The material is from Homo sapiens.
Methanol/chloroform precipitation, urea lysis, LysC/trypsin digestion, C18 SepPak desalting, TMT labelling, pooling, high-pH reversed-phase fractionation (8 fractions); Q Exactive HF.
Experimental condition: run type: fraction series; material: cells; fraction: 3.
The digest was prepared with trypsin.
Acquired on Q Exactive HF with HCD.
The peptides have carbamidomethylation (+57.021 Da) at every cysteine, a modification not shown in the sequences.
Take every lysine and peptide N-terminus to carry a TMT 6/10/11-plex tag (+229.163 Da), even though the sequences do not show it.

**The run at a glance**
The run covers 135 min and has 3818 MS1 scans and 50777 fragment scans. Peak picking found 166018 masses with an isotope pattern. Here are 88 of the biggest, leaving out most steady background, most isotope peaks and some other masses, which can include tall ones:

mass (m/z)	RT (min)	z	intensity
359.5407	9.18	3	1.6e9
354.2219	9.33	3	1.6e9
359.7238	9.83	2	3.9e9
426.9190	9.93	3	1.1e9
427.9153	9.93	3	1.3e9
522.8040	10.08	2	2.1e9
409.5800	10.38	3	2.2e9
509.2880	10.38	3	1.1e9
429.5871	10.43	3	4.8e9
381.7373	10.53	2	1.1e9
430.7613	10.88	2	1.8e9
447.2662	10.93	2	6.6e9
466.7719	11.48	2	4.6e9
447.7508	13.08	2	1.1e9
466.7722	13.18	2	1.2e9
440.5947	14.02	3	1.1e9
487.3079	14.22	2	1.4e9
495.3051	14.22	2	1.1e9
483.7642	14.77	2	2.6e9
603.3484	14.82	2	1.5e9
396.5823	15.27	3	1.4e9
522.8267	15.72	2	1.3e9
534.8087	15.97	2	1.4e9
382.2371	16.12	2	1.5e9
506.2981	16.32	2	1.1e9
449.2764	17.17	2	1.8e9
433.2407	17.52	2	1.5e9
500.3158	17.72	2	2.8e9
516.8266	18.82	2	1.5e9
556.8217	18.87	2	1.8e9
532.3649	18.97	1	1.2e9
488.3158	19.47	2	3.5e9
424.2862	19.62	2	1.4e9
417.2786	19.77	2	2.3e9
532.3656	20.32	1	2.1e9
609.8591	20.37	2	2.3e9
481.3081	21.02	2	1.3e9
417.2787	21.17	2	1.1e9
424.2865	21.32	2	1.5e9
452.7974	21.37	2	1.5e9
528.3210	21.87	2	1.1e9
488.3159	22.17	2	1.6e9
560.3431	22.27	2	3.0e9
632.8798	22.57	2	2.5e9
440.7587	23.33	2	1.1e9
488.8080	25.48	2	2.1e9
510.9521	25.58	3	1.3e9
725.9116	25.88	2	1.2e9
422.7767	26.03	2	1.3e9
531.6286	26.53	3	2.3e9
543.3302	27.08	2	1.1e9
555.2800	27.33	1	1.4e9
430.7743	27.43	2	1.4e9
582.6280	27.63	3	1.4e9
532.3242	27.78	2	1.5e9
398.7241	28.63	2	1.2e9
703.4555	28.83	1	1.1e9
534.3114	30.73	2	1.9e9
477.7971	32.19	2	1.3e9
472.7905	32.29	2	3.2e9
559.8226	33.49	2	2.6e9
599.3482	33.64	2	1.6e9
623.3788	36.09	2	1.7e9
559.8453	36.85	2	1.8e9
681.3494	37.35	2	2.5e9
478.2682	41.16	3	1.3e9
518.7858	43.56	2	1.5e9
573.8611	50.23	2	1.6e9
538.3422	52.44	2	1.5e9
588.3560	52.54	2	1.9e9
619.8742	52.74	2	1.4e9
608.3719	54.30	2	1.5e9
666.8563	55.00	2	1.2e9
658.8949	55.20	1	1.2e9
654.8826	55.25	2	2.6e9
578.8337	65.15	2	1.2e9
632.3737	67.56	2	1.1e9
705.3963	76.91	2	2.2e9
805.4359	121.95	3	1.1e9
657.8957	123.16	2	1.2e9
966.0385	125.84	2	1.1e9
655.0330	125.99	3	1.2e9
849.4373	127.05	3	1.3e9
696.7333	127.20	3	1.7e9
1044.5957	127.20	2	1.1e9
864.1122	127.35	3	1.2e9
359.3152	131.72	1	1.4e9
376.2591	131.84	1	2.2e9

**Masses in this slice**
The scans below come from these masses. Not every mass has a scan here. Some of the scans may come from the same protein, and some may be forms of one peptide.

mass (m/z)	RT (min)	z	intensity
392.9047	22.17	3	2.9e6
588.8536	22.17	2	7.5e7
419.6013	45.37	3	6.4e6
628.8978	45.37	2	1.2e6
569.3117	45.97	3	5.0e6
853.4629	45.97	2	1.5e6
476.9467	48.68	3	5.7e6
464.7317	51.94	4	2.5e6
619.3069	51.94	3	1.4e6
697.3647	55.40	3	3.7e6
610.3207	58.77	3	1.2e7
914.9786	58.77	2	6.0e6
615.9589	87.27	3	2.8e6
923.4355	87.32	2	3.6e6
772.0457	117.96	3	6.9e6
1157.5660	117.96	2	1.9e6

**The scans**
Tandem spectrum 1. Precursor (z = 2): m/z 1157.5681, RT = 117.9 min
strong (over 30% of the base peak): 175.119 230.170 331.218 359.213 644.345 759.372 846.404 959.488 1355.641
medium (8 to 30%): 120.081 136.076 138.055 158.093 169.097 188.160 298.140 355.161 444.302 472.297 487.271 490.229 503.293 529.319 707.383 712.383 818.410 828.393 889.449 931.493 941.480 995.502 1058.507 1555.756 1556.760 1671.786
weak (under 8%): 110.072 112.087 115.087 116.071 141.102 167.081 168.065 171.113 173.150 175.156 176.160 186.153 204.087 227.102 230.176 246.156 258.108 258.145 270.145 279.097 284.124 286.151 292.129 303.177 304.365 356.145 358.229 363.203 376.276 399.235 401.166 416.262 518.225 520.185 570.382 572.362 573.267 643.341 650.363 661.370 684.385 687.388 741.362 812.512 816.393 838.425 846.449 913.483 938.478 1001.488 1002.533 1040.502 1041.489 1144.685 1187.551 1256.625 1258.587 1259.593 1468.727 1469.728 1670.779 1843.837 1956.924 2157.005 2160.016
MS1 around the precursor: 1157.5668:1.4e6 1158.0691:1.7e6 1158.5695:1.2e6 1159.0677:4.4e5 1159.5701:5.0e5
Sequence: ELGDDSLPAEGYMGFSLGAR
Chance of being right: 99%
Protein: Ankyrin-3 (ANK3, Q12955)
Interpreted peaks: 175.119 (y1), 246.156 (y2), 303.177 (y3), 416.262 (y4), 503.293 (y5), 650.363 (y6), 707.383 (y7), 838.425 (y8), 1001.488 (y9), 1058.507 (y10), 1187.551 (y11), 1258.587 (y12), 1355.641 (y13), 1468.727 (y14), 1555.756 (y15), 1670.779 (y16), 359.213 (b1), 472.297 (b2), 529.319 (b3), 644.345 (b4), 759.372 (b5), 846.404 (b6), 959.488 (b7), 1256.625 (b10), 158.093 (y1-NH3), 286.151 (y3-NH3), 399.235 (y4-NH3), 1040.502 (y10-H2O), 1041.489 (y10-NH3), 741.362 (b5-H2O), 828.393 (b6-H2O), 941.480 (b7-H2O), 331.218 (a1), 444.302 (a2), 818.410 (a6), 931.493 (a7), 141.102 (int. PA-CO), 169.097 (int. PA), 171.113 (int. LG), 258.108 (int. AEG), 258.145 (int. SLG), 292.129 (int. GFS), 298.140 (int. PAE), 355.161 (int. PAEG), 401.166 (int. LGDD), 518.225 (int. PAEGY), 112.087 (imm. R-NH3), 120.081 (imm. F), 136.076 (imm. Y), 230.170 (whole tag), 1259.593 (y12 isotope), 1469.728 (y14 isotope), 1556.760 (y15 isotope)

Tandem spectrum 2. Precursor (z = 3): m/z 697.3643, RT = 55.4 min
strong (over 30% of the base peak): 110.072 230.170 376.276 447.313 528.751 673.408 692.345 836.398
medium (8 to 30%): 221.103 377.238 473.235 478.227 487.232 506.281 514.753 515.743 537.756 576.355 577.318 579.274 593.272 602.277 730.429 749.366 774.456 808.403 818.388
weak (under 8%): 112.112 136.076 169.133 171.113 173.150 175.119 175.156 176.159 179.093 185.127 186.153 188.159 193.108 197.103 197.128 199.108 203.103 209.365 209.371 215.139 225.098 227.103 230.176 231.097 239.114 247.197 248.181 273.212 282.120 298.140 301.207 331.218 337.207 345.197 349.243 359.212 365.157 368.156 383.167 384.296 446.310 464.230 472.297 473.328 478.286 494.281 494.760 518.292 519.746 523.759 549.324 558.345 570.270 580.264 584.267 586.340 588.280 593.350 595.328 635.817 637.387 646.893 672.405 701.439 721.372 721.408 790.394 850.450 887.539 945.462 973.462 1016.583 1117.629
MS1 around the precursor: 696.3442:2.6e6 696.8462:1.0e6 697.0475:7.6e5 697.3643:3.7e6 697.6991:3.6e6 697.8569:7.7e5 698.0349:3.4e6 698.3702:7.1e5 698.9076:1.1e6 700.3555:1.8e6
Sequence: FEAN[+0.9840]GSHTEITPEAK
Chance of being right: 99%
Protein: Ankyrin-3 (ANK3, Q12955)
Interpreted peaks: 376.276 (y1), 447.313 (y2), 576.355 (y3), 673.408 (y4), 337.207 (y4++), 774.456 (y5), 887.539 (y6), 1016.583 (y7), 1117.629 (y8), 377.238 (b1), 506.281 (b2), 577.318 (b3), 692.345 (b4), 749.366 (b5), 836.398 (b6), 973.462 (b7), 487.232 (b7++), 537.756 (b8++), 602.277 (b9++), 558.345 (y3-H2O), 818.388 (b6-H2O), 478.227 (b7-H2O++), 528.751 (b8-H2O++), 593.272 (b9-H2O++), 349.243 (a1), 478.286 (a2), 549.324 (a3), 721.372 (a5), 808.403 (a6), 945.462 (a7), 171.113 (int. TP-CO), 197.103 (int. SH-CO), 197.128 (int. IT-H2O), 199.108 (int. TP), 203.103 (int. TE-CO), 215.139 (int. IT), 221.103 (int. HT-H2O), 225.098 (int. SH), 227.103 (int. PE), 231.097 (int. TE), 239.114 (int. HT), 282.120 (int. GSH), 298.140 (int. PEA), 368.156 (int. HTE), 383.167 (int. GSHT), 110.072 (imm. H), 230.170 (whole tag)

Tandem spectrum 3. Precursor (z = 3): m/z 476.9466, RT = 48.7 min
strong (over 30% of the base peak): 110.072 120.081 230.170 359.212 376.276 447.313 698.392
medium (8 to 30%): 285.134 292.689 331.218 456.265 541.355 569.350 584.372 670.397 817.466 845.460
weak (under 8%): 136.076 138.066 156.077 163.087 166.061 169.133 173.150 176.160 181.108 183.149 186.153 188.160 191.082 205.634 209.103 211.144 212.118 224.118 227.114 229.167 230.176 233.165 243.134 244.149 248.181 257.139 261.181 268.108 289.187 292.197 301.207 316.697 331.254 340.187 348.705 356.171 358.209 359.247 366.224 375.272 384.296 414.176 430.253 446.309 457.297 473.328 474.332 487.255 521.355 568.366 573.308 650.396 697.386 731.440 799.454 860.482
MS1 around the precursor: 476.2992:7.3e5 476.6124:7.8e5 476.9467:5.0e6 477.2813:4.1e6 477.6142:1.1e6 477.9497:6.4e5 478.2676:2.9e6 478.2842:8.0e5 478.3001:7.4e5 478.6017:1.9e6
Sequence: EPLEFHAK
Chance of being right: 99%
Protein: CCAAT/enhancer-binding protein zeta (CEBPZ, Q03701)
Interpreted peaks: 376.276 (y1), 447.313 (y2), 584.372 (y3), 292.689 (y3++), 731.440 (y4), 366.224 (y4++), 860.482 (y5), 359.212 (b1), 456.265 (b2), 569.350 (b3), 698.392 (b4), 845.460 (b5), 359.247 (y1-NH3), 331.218 (a1), 541.355 (a3), 670.397 (a4), 817.466 (a5), 181.108 (int. HA-CO), 183.149 (int. PL-CO), 209.103 (int. HA), 211.144 (int. PL), 243.134 (int. LE), 257.139 (int. FH-CO), 285.134 (int. FH), 340.187 (int. PLE), 356.171 (int. FHA), 414.176 (int. EFH), 487.255 (int. PLEF), 110.072 (imm. H), 120.081 (imm. F), 230.170 (whole tag)

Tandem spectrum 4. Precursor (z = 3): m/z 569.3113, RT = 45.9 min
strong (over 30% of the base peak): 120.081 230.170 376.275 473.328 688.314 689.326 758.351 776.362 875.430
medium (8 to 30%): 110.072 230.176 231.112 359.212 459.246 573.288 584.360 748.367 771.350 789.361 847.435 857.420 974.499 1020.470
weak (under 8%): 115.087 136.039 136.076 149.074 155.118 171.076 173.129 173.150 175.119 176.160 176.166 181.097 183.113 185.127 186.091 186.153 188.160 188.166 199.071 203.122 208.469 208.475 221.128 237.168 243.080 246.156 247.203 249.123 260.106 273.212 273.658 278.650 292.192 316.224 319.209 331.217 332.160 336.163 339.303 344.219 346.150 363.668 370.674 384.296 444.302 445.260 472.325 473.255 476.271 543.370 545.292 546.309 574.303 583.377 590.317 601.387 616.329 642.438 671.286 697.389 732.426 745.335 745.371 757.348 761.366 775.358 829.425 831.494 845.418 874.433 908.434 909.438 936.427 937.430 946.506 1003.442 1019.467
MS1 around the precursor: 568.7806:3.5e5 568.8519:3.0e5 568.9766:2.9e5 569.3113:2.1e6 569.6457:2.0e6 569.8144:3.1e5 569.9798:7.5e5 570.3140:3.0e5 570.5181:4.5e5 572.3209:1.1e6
Sequence: ENTDSVVMQPK
Chance of being right: 99%
Protein: CCAAT/enhancer-binding protein zeta (CEBPZ, Q03701)
Interpreted peaks: 376.275 (y1), 473.328 (y2), 237.168 (y2++), 601.387 (y3), 732.426 (y4), 831.494 (y5), 359.212 (b1), 473.255 (b2), 574.303 (b3), 689.326 (b4), 776.362 (b5), 875.430 (b6), 974.499 (b7), 583.377 (y3-H2O), 584.360 (y3-NH3), 758.351 (b5-H2O), 857.420 (b6-H2O), 331.217 (a1), 445.260 (a2), 546.309 (a3), 748.367 (a5), 847.435 (a6), 946.506 (a7), 260.106 (int. MQ), 230.170 (whole tag)

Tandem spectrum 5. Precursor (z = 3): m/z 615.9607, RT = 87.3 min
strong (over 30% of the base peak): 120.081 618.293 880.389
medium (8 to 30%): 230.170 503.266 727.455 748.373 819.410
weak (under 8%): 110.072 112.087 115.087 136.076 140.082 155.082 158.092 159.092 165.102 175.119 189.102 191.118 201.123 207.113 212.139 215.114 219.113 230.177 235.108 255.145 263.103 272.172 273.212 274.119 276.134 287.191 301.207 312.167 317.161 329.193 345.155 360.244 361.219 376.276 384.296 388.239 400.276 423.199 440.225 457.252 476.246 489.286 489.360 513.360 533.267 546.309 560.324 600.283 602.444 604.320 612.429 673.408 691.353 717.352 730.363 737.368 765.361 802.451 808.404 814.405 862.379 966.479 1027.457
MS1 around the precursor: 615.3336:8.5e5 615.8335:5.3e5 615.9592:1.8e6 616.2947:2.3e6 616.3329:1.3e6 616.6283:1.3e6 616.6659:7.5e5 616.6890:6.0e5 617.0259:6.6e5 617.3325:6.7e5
Sequence: GTDDFDFAGSFQGPR
Chance of being right: 99%
Protein: CCAAT/enhancer-binding protein zeta (CEBPZ, Q03701)
Interpreted peaks: 175.119 (y1), 272.172 (y2), 329.193 (y3), 165.102 (y3++), 457.252 (y4), 604.320 (y5), 691.353 (y6), 748.373 (y7), 819.410 (y8), 966.479 (y9), 287.191 (b1), 388.239 (b2), 503.266 (b3), 618.293 (b4), 765.361 (b5), 880.389 (b6), 1027.457 (b7), 158.092 (y1-NH3), 255.145 (y2-NH3), 312.167 (y3-NH3), 440.225 (y4-NH3), 730.363 (y7-H2O), 600.283 (b4-H2O), 862.379 (b6-H2O), 360.244 (a2), 737.368 (a5), 155.082 (int. GP), 191.118 (int. FA-CO), 207.113 (int. SF-CO), 219.113 (int. FA), 235.108 (int. SF), 263.103 (int. DF), 276.134 (int. FQ), 112.087 (imm. R-NH3), 120.081 (imm. F), 230.170 (whole tag)
Looks chimeric with: STAALEEDAQILK (3+, m/z 616.36): 376.276 (y1), 489.286 (b3), 489.360 (y2), 560.324 (b4), 602.444 (y3), 673.408 (b5), 802.451 (b6)

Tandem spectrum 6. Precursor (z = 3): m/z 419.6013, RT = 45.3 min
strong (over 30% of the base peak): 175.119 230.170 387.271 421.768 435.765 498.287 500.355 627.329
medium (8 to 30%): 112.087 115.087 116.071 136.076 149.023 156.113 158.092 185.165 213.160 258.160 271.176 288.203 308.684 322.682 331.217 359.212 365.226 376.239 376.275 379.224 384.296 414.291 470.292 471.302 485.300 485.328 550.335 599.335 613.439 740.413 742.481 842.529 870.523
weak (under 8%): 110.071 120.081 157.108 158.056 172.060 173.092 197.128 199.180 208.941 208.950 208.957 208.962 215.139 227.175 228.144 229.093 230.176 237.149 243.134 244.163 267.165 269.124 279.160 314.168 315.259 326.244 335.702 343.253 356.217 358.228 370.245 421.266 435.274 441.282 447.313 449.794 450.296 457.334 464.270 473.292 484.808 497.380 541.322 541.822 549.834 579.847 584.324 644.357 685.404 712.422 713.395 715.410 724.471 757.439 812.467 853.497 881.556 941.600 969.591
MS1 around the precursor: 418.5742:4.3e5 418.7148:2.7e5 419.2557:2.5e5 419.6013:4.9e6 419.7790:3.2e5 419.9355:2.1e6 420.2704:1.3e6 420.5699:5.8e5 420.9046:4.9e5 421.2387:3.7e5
Sequence: ERELIVLR
Chance of being right: 99%
Protein: Ankyrin-3 (ANK3, Q12955)
Interpreted peaks: 175.119 (y1), 288.203 (y2), 387.271 (y3), 500.355 (y4), 613.439 (y5), 742.481 (y6), 449.794 (y7++), 359.212 (b1), 258.160 (b2++), 644.357 (b3), 322.682 (b3++), 757.439 (b4), 379.224 (b4++), 870.523 (b5), 435.765 (b5++), 969.591 (b6), 485.300 (b6++), 157.108 (y1-H2O), 158.092 (y1-NH3), 271.176 (y2-NH3), 370.245 (y3-NH3), 724.471 (y6-H2O), 881.556 (y7-NH3), 441.282 (y7-NH3++), 498.287 (b2-NH3), 627.329 (b3-NH3), 314.168 (b3-NH3++), 740.413 (b4-NH3), 853.497 (b5-NH3), 331.217 (a1), 842.529 (a5), 941.600 (a6), 185.165 (int. IV-CO), 199.180 (int. LI-CO), 213.160 (int. IV), 215.139 (int. EL-CO), 227.175 (int. LI), 243.134 (int. EL), 326.244 (int. LIV), 356.217 (int. ELI), 112.087 (imm. R-NH3), 230.170 (whole tag), 450.296 (y7++ isotope)

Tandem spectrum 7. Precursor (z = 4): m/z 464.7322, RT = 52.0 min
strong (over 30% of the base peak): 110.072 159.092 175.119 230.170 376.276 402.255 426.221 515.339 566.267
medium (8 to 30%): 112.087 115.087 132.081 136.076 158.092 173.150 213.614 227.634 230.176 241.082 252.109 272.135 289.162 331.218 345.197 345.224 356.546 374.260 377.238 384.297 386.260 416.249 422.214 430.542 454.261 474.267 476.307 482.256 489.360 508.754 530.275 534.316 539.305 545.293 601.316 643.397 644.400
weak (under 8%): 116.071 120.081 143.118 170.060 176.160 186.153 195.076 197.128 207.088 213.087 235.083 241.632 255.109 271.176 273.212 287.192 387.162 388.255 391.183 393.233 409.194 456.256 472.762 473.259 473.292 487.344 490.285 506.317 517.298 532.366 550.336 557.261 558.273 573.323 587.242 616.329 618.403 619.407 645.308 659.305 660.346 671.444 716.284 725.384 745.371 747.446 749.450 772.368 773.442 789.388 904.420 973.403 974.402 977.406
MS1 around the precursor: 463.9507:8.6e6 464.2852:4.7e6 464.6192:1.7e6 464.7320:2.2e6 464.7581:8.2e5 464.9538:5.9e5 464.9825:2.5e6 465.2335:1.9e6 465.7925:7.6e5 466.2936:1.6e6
Sequence: WEAERDDWLHNR
Chance of being right: 99%
Protein: CCAAT/enhancer-binding protein zeta (CEBPZ, Q03701)
Interpreted peaks: 175.119 (y1), 289.162 (y2), 426.221 (y3), 213.614 (y3++), 539.305 (y4), 725.384 (y5), 416.249 (b1), 545.293 (b2), 616.329 (b3), 745.371 (b4), 508.754 (b6++), 566.267 (b7++), 659.305 (b8++), 158.092 (y1-NH3), 272.135 (y2-NH3), 409.194 (y3-NH3), 557.261 (b7-H2O++), 388.255 (a1), 517.298 (a2), 387.162 (int. RDD), 110.072 (imm. H), 112.087 (imm. R-NH3), 159.092 (imm. W), 230.170 (whole tag)
Looks chimeric with: TALQEEIK (3+, m/z 463.95): 376.276 (y1), 402.255 (b2), 489.360 (y2), 515.339 (b3), 618.403 (y3), 643.397 (b4), 747.446 (y4)

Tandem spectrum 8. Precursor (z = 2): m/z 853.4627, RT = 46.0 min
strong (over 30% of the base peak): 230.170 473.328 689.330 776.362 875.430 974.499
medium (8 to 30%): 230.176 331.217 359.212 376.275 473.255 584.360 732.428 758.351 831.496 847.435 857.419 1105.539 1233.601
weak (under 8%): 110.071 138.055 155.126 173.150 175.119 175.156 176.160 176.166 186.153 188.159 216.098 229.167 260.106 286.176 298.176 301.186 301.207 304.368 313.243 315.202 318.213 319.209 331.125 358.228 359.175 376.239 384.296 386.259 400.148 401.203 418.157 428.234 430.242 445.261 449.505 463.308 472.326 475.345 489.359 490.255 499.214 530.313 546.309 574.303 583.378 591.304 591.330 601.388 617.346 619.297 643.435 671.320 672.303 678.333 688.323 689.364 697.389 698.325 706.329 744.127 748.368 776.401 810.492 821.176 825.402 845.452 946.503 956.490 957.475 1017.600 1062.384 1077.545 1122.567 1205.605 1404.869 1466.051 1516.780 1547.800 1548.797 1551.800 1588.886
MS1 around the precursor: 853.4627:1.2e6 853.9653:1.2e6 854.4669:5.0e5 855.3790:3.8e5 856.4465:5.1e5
The same neutral mass as scan 4, in a different charge state and at about the same time. Recurring here: that scan's b5, b6, b7, y1, y2, y3, y4 and y5.
Sequence: ENTDSVVMQPK
Chance of being right: 99%
Protein: CCAAT/enhancer-binding protein zeta (CEBPZ, Q03701)
Interpreted peaks: 376.275 (y1), 473.328 (y2), 601.388 (y3), 732.428 (y4), 831.496 (y5), 1017.600 (y7), 359.212 (b1), 473.255 (b2), 574.303 (b3), 689.330 (b4), 776.362 (b5), 875.430 (b6), 974.499 (b7), 1105.539 (b8), 1233.601 (b9), 583.378 (y3-H2O), 584.360 (y3-NH3), 671.320 (b4-H2O), 672.303 (b4-NH3), 758.351 (b5-H2O), 857.419 (b6-H2O), 956.490 (b7-H2O), 957.475 (b7-NH3), 331.217 (a1), 445.261 (a2), 546.309 (a3), 748.368 (a5), 847.435 (a6), 946.503 (a7), 1077.545 (a8), 1205.605 (a9), 216.098 (int. NT), 260.106 (int. MQ), 286.176 (int. SVV), 331.125 (int. NTD), 359.175 (int. VMQ), 401.203 (int. DSVV), 418.157 (int. NTDS), 230.170 (whole tag)

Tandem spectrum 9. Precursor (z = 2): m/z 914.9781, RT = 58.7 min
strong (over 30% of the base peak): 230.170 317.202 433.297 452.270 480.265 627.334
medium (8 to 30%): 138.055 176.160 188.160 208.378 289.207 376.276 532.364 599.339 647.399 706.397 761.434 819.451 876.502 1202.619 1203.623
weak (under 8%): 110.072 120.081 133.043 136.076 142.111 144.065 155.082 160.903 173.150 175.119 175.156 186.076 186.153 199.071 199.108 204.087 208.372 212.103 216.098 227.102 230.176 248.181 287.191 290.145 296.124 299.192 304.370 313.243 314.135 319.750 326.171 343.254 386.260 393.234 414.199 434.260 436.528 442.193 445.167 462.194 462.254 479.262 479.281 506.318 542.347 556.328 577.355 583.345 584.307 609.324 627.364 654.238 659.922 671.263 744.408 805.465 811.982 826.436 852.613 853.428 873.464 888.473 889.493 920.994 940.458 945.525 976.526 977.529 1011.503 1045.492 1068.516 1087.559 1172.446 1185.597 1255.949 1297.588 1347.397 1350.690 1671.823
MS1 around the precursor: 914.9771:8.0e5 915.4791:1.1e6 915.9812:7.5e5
Sequence: SYFPESQNDVGK
Chance of being right: 99%
Protein: Ankyrin-3 (ANK3, Q12955)
Interpreted peaks: 376.276 (y1), 433.297 (y2), 532.364 (y3), 761.434 (y5), 889.493 (y6), 976.526 (y7), 1202.619 (y9), 317.202 (b1), 480.265 (b2), 627.334 (b3), 853.428 (b5), 940.458 (b6), 1068.516 (b7), 1297.588 (b9), 744.408 (y5-NH3), 1087.559 (y8-H2O), 1185.597 (y9-NH3), 462.254 (b2-H2O), 609.324 (b3-H2O), 289.207 (a1), 452.270 (a2), 599.339 (a3), 199.108 (int. PE-CO), 216.098 (int. SQ), 227.102 (int. PE), 296.124 (int. PES-H2O), 314.135 (int. PES), 442.193 (int. PESQ), 445.167 (int. SQND), 671.263 (int. PESQND), 120.081 (imm. F), 136.076 (imm. Y), 230.170 (whole tag)

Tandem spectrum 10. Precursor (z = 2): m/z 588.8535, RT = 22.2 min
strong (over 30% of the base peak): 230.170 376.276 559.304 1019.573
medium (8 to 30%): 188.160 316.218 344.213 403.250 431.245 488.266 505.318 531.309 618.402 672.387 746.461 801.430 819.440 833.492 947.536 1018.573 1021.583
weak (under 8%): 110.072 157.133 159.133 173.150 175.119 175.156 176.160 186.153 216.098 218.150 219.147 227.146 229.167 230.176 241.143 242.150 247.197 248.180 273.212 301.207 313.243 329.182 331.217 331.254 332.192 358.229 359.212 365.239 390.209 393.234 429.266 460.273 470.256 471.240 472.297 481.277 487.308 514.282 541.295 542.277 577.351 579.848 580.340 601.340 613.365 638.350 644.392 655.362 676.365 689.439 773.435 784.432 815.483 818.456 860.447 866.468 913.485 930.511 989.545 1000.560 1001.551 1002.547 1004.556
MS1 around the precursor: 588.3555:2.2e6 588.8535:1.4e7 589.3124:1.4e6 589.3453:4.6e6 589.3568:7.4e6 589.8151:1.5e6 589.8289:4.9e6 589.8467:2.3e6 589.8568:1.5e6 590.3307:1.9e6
Sequence: NSGALEK
Chance of being right: 99%
Protein: Heme oxygenase 2 (HMOX2, P30519)
Interpreted peaks: 376.276 (y1), 505.318 (y2), 618.402 (y3), 689.439 (y4), 746.461 (y5), 833.492 (y6), 344.213 (b1), 431.245 (b2), 488.266 (b3), 559.304 (b4), 672.387 (b5), 801.430 (b6), 487.308 (y2-H2O), 815.483 (y6-H2O), 470.256 (b3-H2O), 471.240 (b3-NH3), 541.295 (b4-H2O), 542.277 (b4-NH3), 655.362 (b5-NH3), 316.218 (a1), 403.250 (a2), 460.273 (a3), 531.309 (a4), 644.392 (a5), 773.435 (a6), 579.848 (prec-H2O++), 580.340 (prec-NH3++), 216.098 (int. SGA), 242.150 (int. GAL), 329.182 (int. SGAL), 230.170 (whole tag)

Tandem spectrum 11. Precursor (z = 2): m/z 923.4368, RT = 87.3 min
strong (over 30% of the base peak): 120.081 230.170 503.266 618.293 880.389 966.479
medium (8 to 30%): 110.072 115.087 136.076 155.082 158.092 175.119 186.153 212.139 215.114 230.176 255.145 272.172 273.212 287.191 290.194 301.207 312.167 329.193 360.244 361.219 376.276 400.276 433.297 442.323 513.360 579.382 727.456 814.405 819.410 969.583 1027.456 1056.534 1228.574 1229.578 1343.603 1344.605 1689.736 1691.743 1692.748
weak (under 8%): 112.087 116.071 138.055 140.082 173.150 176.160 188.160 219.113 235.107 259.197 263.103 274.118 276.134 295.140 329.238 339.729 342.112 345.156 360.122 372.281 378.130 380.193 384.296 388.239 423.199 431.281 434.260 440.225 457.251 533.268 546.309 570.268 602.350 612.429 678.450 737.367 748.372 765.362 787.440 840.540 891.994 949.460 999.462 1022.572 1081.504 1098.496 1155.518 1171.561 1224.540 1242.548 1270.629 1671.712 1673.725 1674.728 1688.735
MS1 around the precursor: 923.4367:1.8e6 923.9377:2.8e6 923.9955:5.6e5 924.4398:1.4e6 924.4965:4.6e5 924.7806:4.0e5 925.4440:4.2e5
The same neutral mass as scan 5, at another charge and at about the same time. The peaks in common include that scan's b7, y1, y2, y3, y4, y7, y8 and y9.
Sequence: GTDDFDFAGSFQGPR
Chance of being right: 99%
Protein: CCAAT/enhancer-binding protein zeta (CEBPZ, Q03701)
Interpreted peaks: 175.119 (y1), 272.172 (y2), 329.193 (y3), 457.251 (y4), 748.372 (y7), 819.410 (y8), 966.479 (y9), 1081.504 (y10), 1228.574 (y11), 1343.603 (y12), 287.191 (b1), 388.239 (b2), 503.266 (b3), 618.293 (b4), 765.362 (b5), 880.389 (b6), 1027.456 (b7), 1098.496 (b8), 1155.518 (b9), 1242.548 (b10), 158.092 (y1-NH3), 255.145 (y2-NH3), 312.167 (y3-NH3), 440.225 (y4-NH3), 949.460 (y9-NH3), 1224.540 (b10-H2O), 259.197 (a1), 360.244 (a2), 737.367 (a5), 999.462 (a7), 155.082 (int. GP), 219.113 (int. FA), 235.107 (int. SF), 263.103 (int. DF), 276.134 (int. FQ), 378.130 (int. DDF), 112.087 (imm. R-NH3), 120.081 (imm. F), 230.170 (whole tag), 1229.578 (y11 isotope)

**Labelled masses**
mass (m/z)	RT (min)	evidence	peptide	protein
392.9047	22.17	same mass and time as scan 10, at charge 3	NSGALEK	HMOX2
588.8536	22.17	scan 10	NSGALEK	HMOX2
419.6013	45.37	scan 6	ERELIVLR	ANK3
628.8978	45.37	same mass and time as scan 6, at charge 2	ERELIVLR	ANK3
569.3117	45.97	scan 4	ENTDSVVMQPK	CEBPZ
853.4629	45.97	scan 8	ENTDSVVMQPK	CEBPZ
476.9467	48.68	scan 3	EPLEFHAK	CEBPZ
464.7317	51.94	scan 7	WEAERDDWLHNR	CEBPZ
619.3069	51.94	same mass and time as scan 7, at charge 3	WEAERDDWLHNR	CEBPZ
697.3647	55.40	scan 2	FEAN[+0.9840]GSHTEITPEAK	ANK3
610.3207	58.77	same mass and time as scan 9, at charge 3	SYFPESQNDVGK	ANK3
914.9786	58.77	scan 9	SYFPESQNDVGK	ANK3
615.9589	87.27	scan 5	GTDDFDFAGSFQGPR	CEBPZ
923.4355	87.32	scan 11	GTDDFDFAGSFQGPR	CEBPZ
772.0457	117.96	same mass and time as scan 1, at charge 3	ELGDDSLPAEGYMGFSLGAR	ANK3
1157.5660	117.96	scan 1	ELGDDSLPAEGYMGFSLGAR	ANK3

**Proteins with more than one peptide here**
- Scans 1, 2, 6 and 9: 4 peptides of Ankyrin-3 (ANK3, Q12955). These scans cover residues 891-910, 1074-1081, 4248-4262 and 4265-4276 of its 4377 residues.
- Scans 3, 4, 5, 7, 8 and 11: 4 peptides of CCAAT/enhancer-binding protein zeta (CEBPZ, Q03701). These scans cover residues 6-13, 771-781, 950-964 and 1015-1026 of its 1054 residues.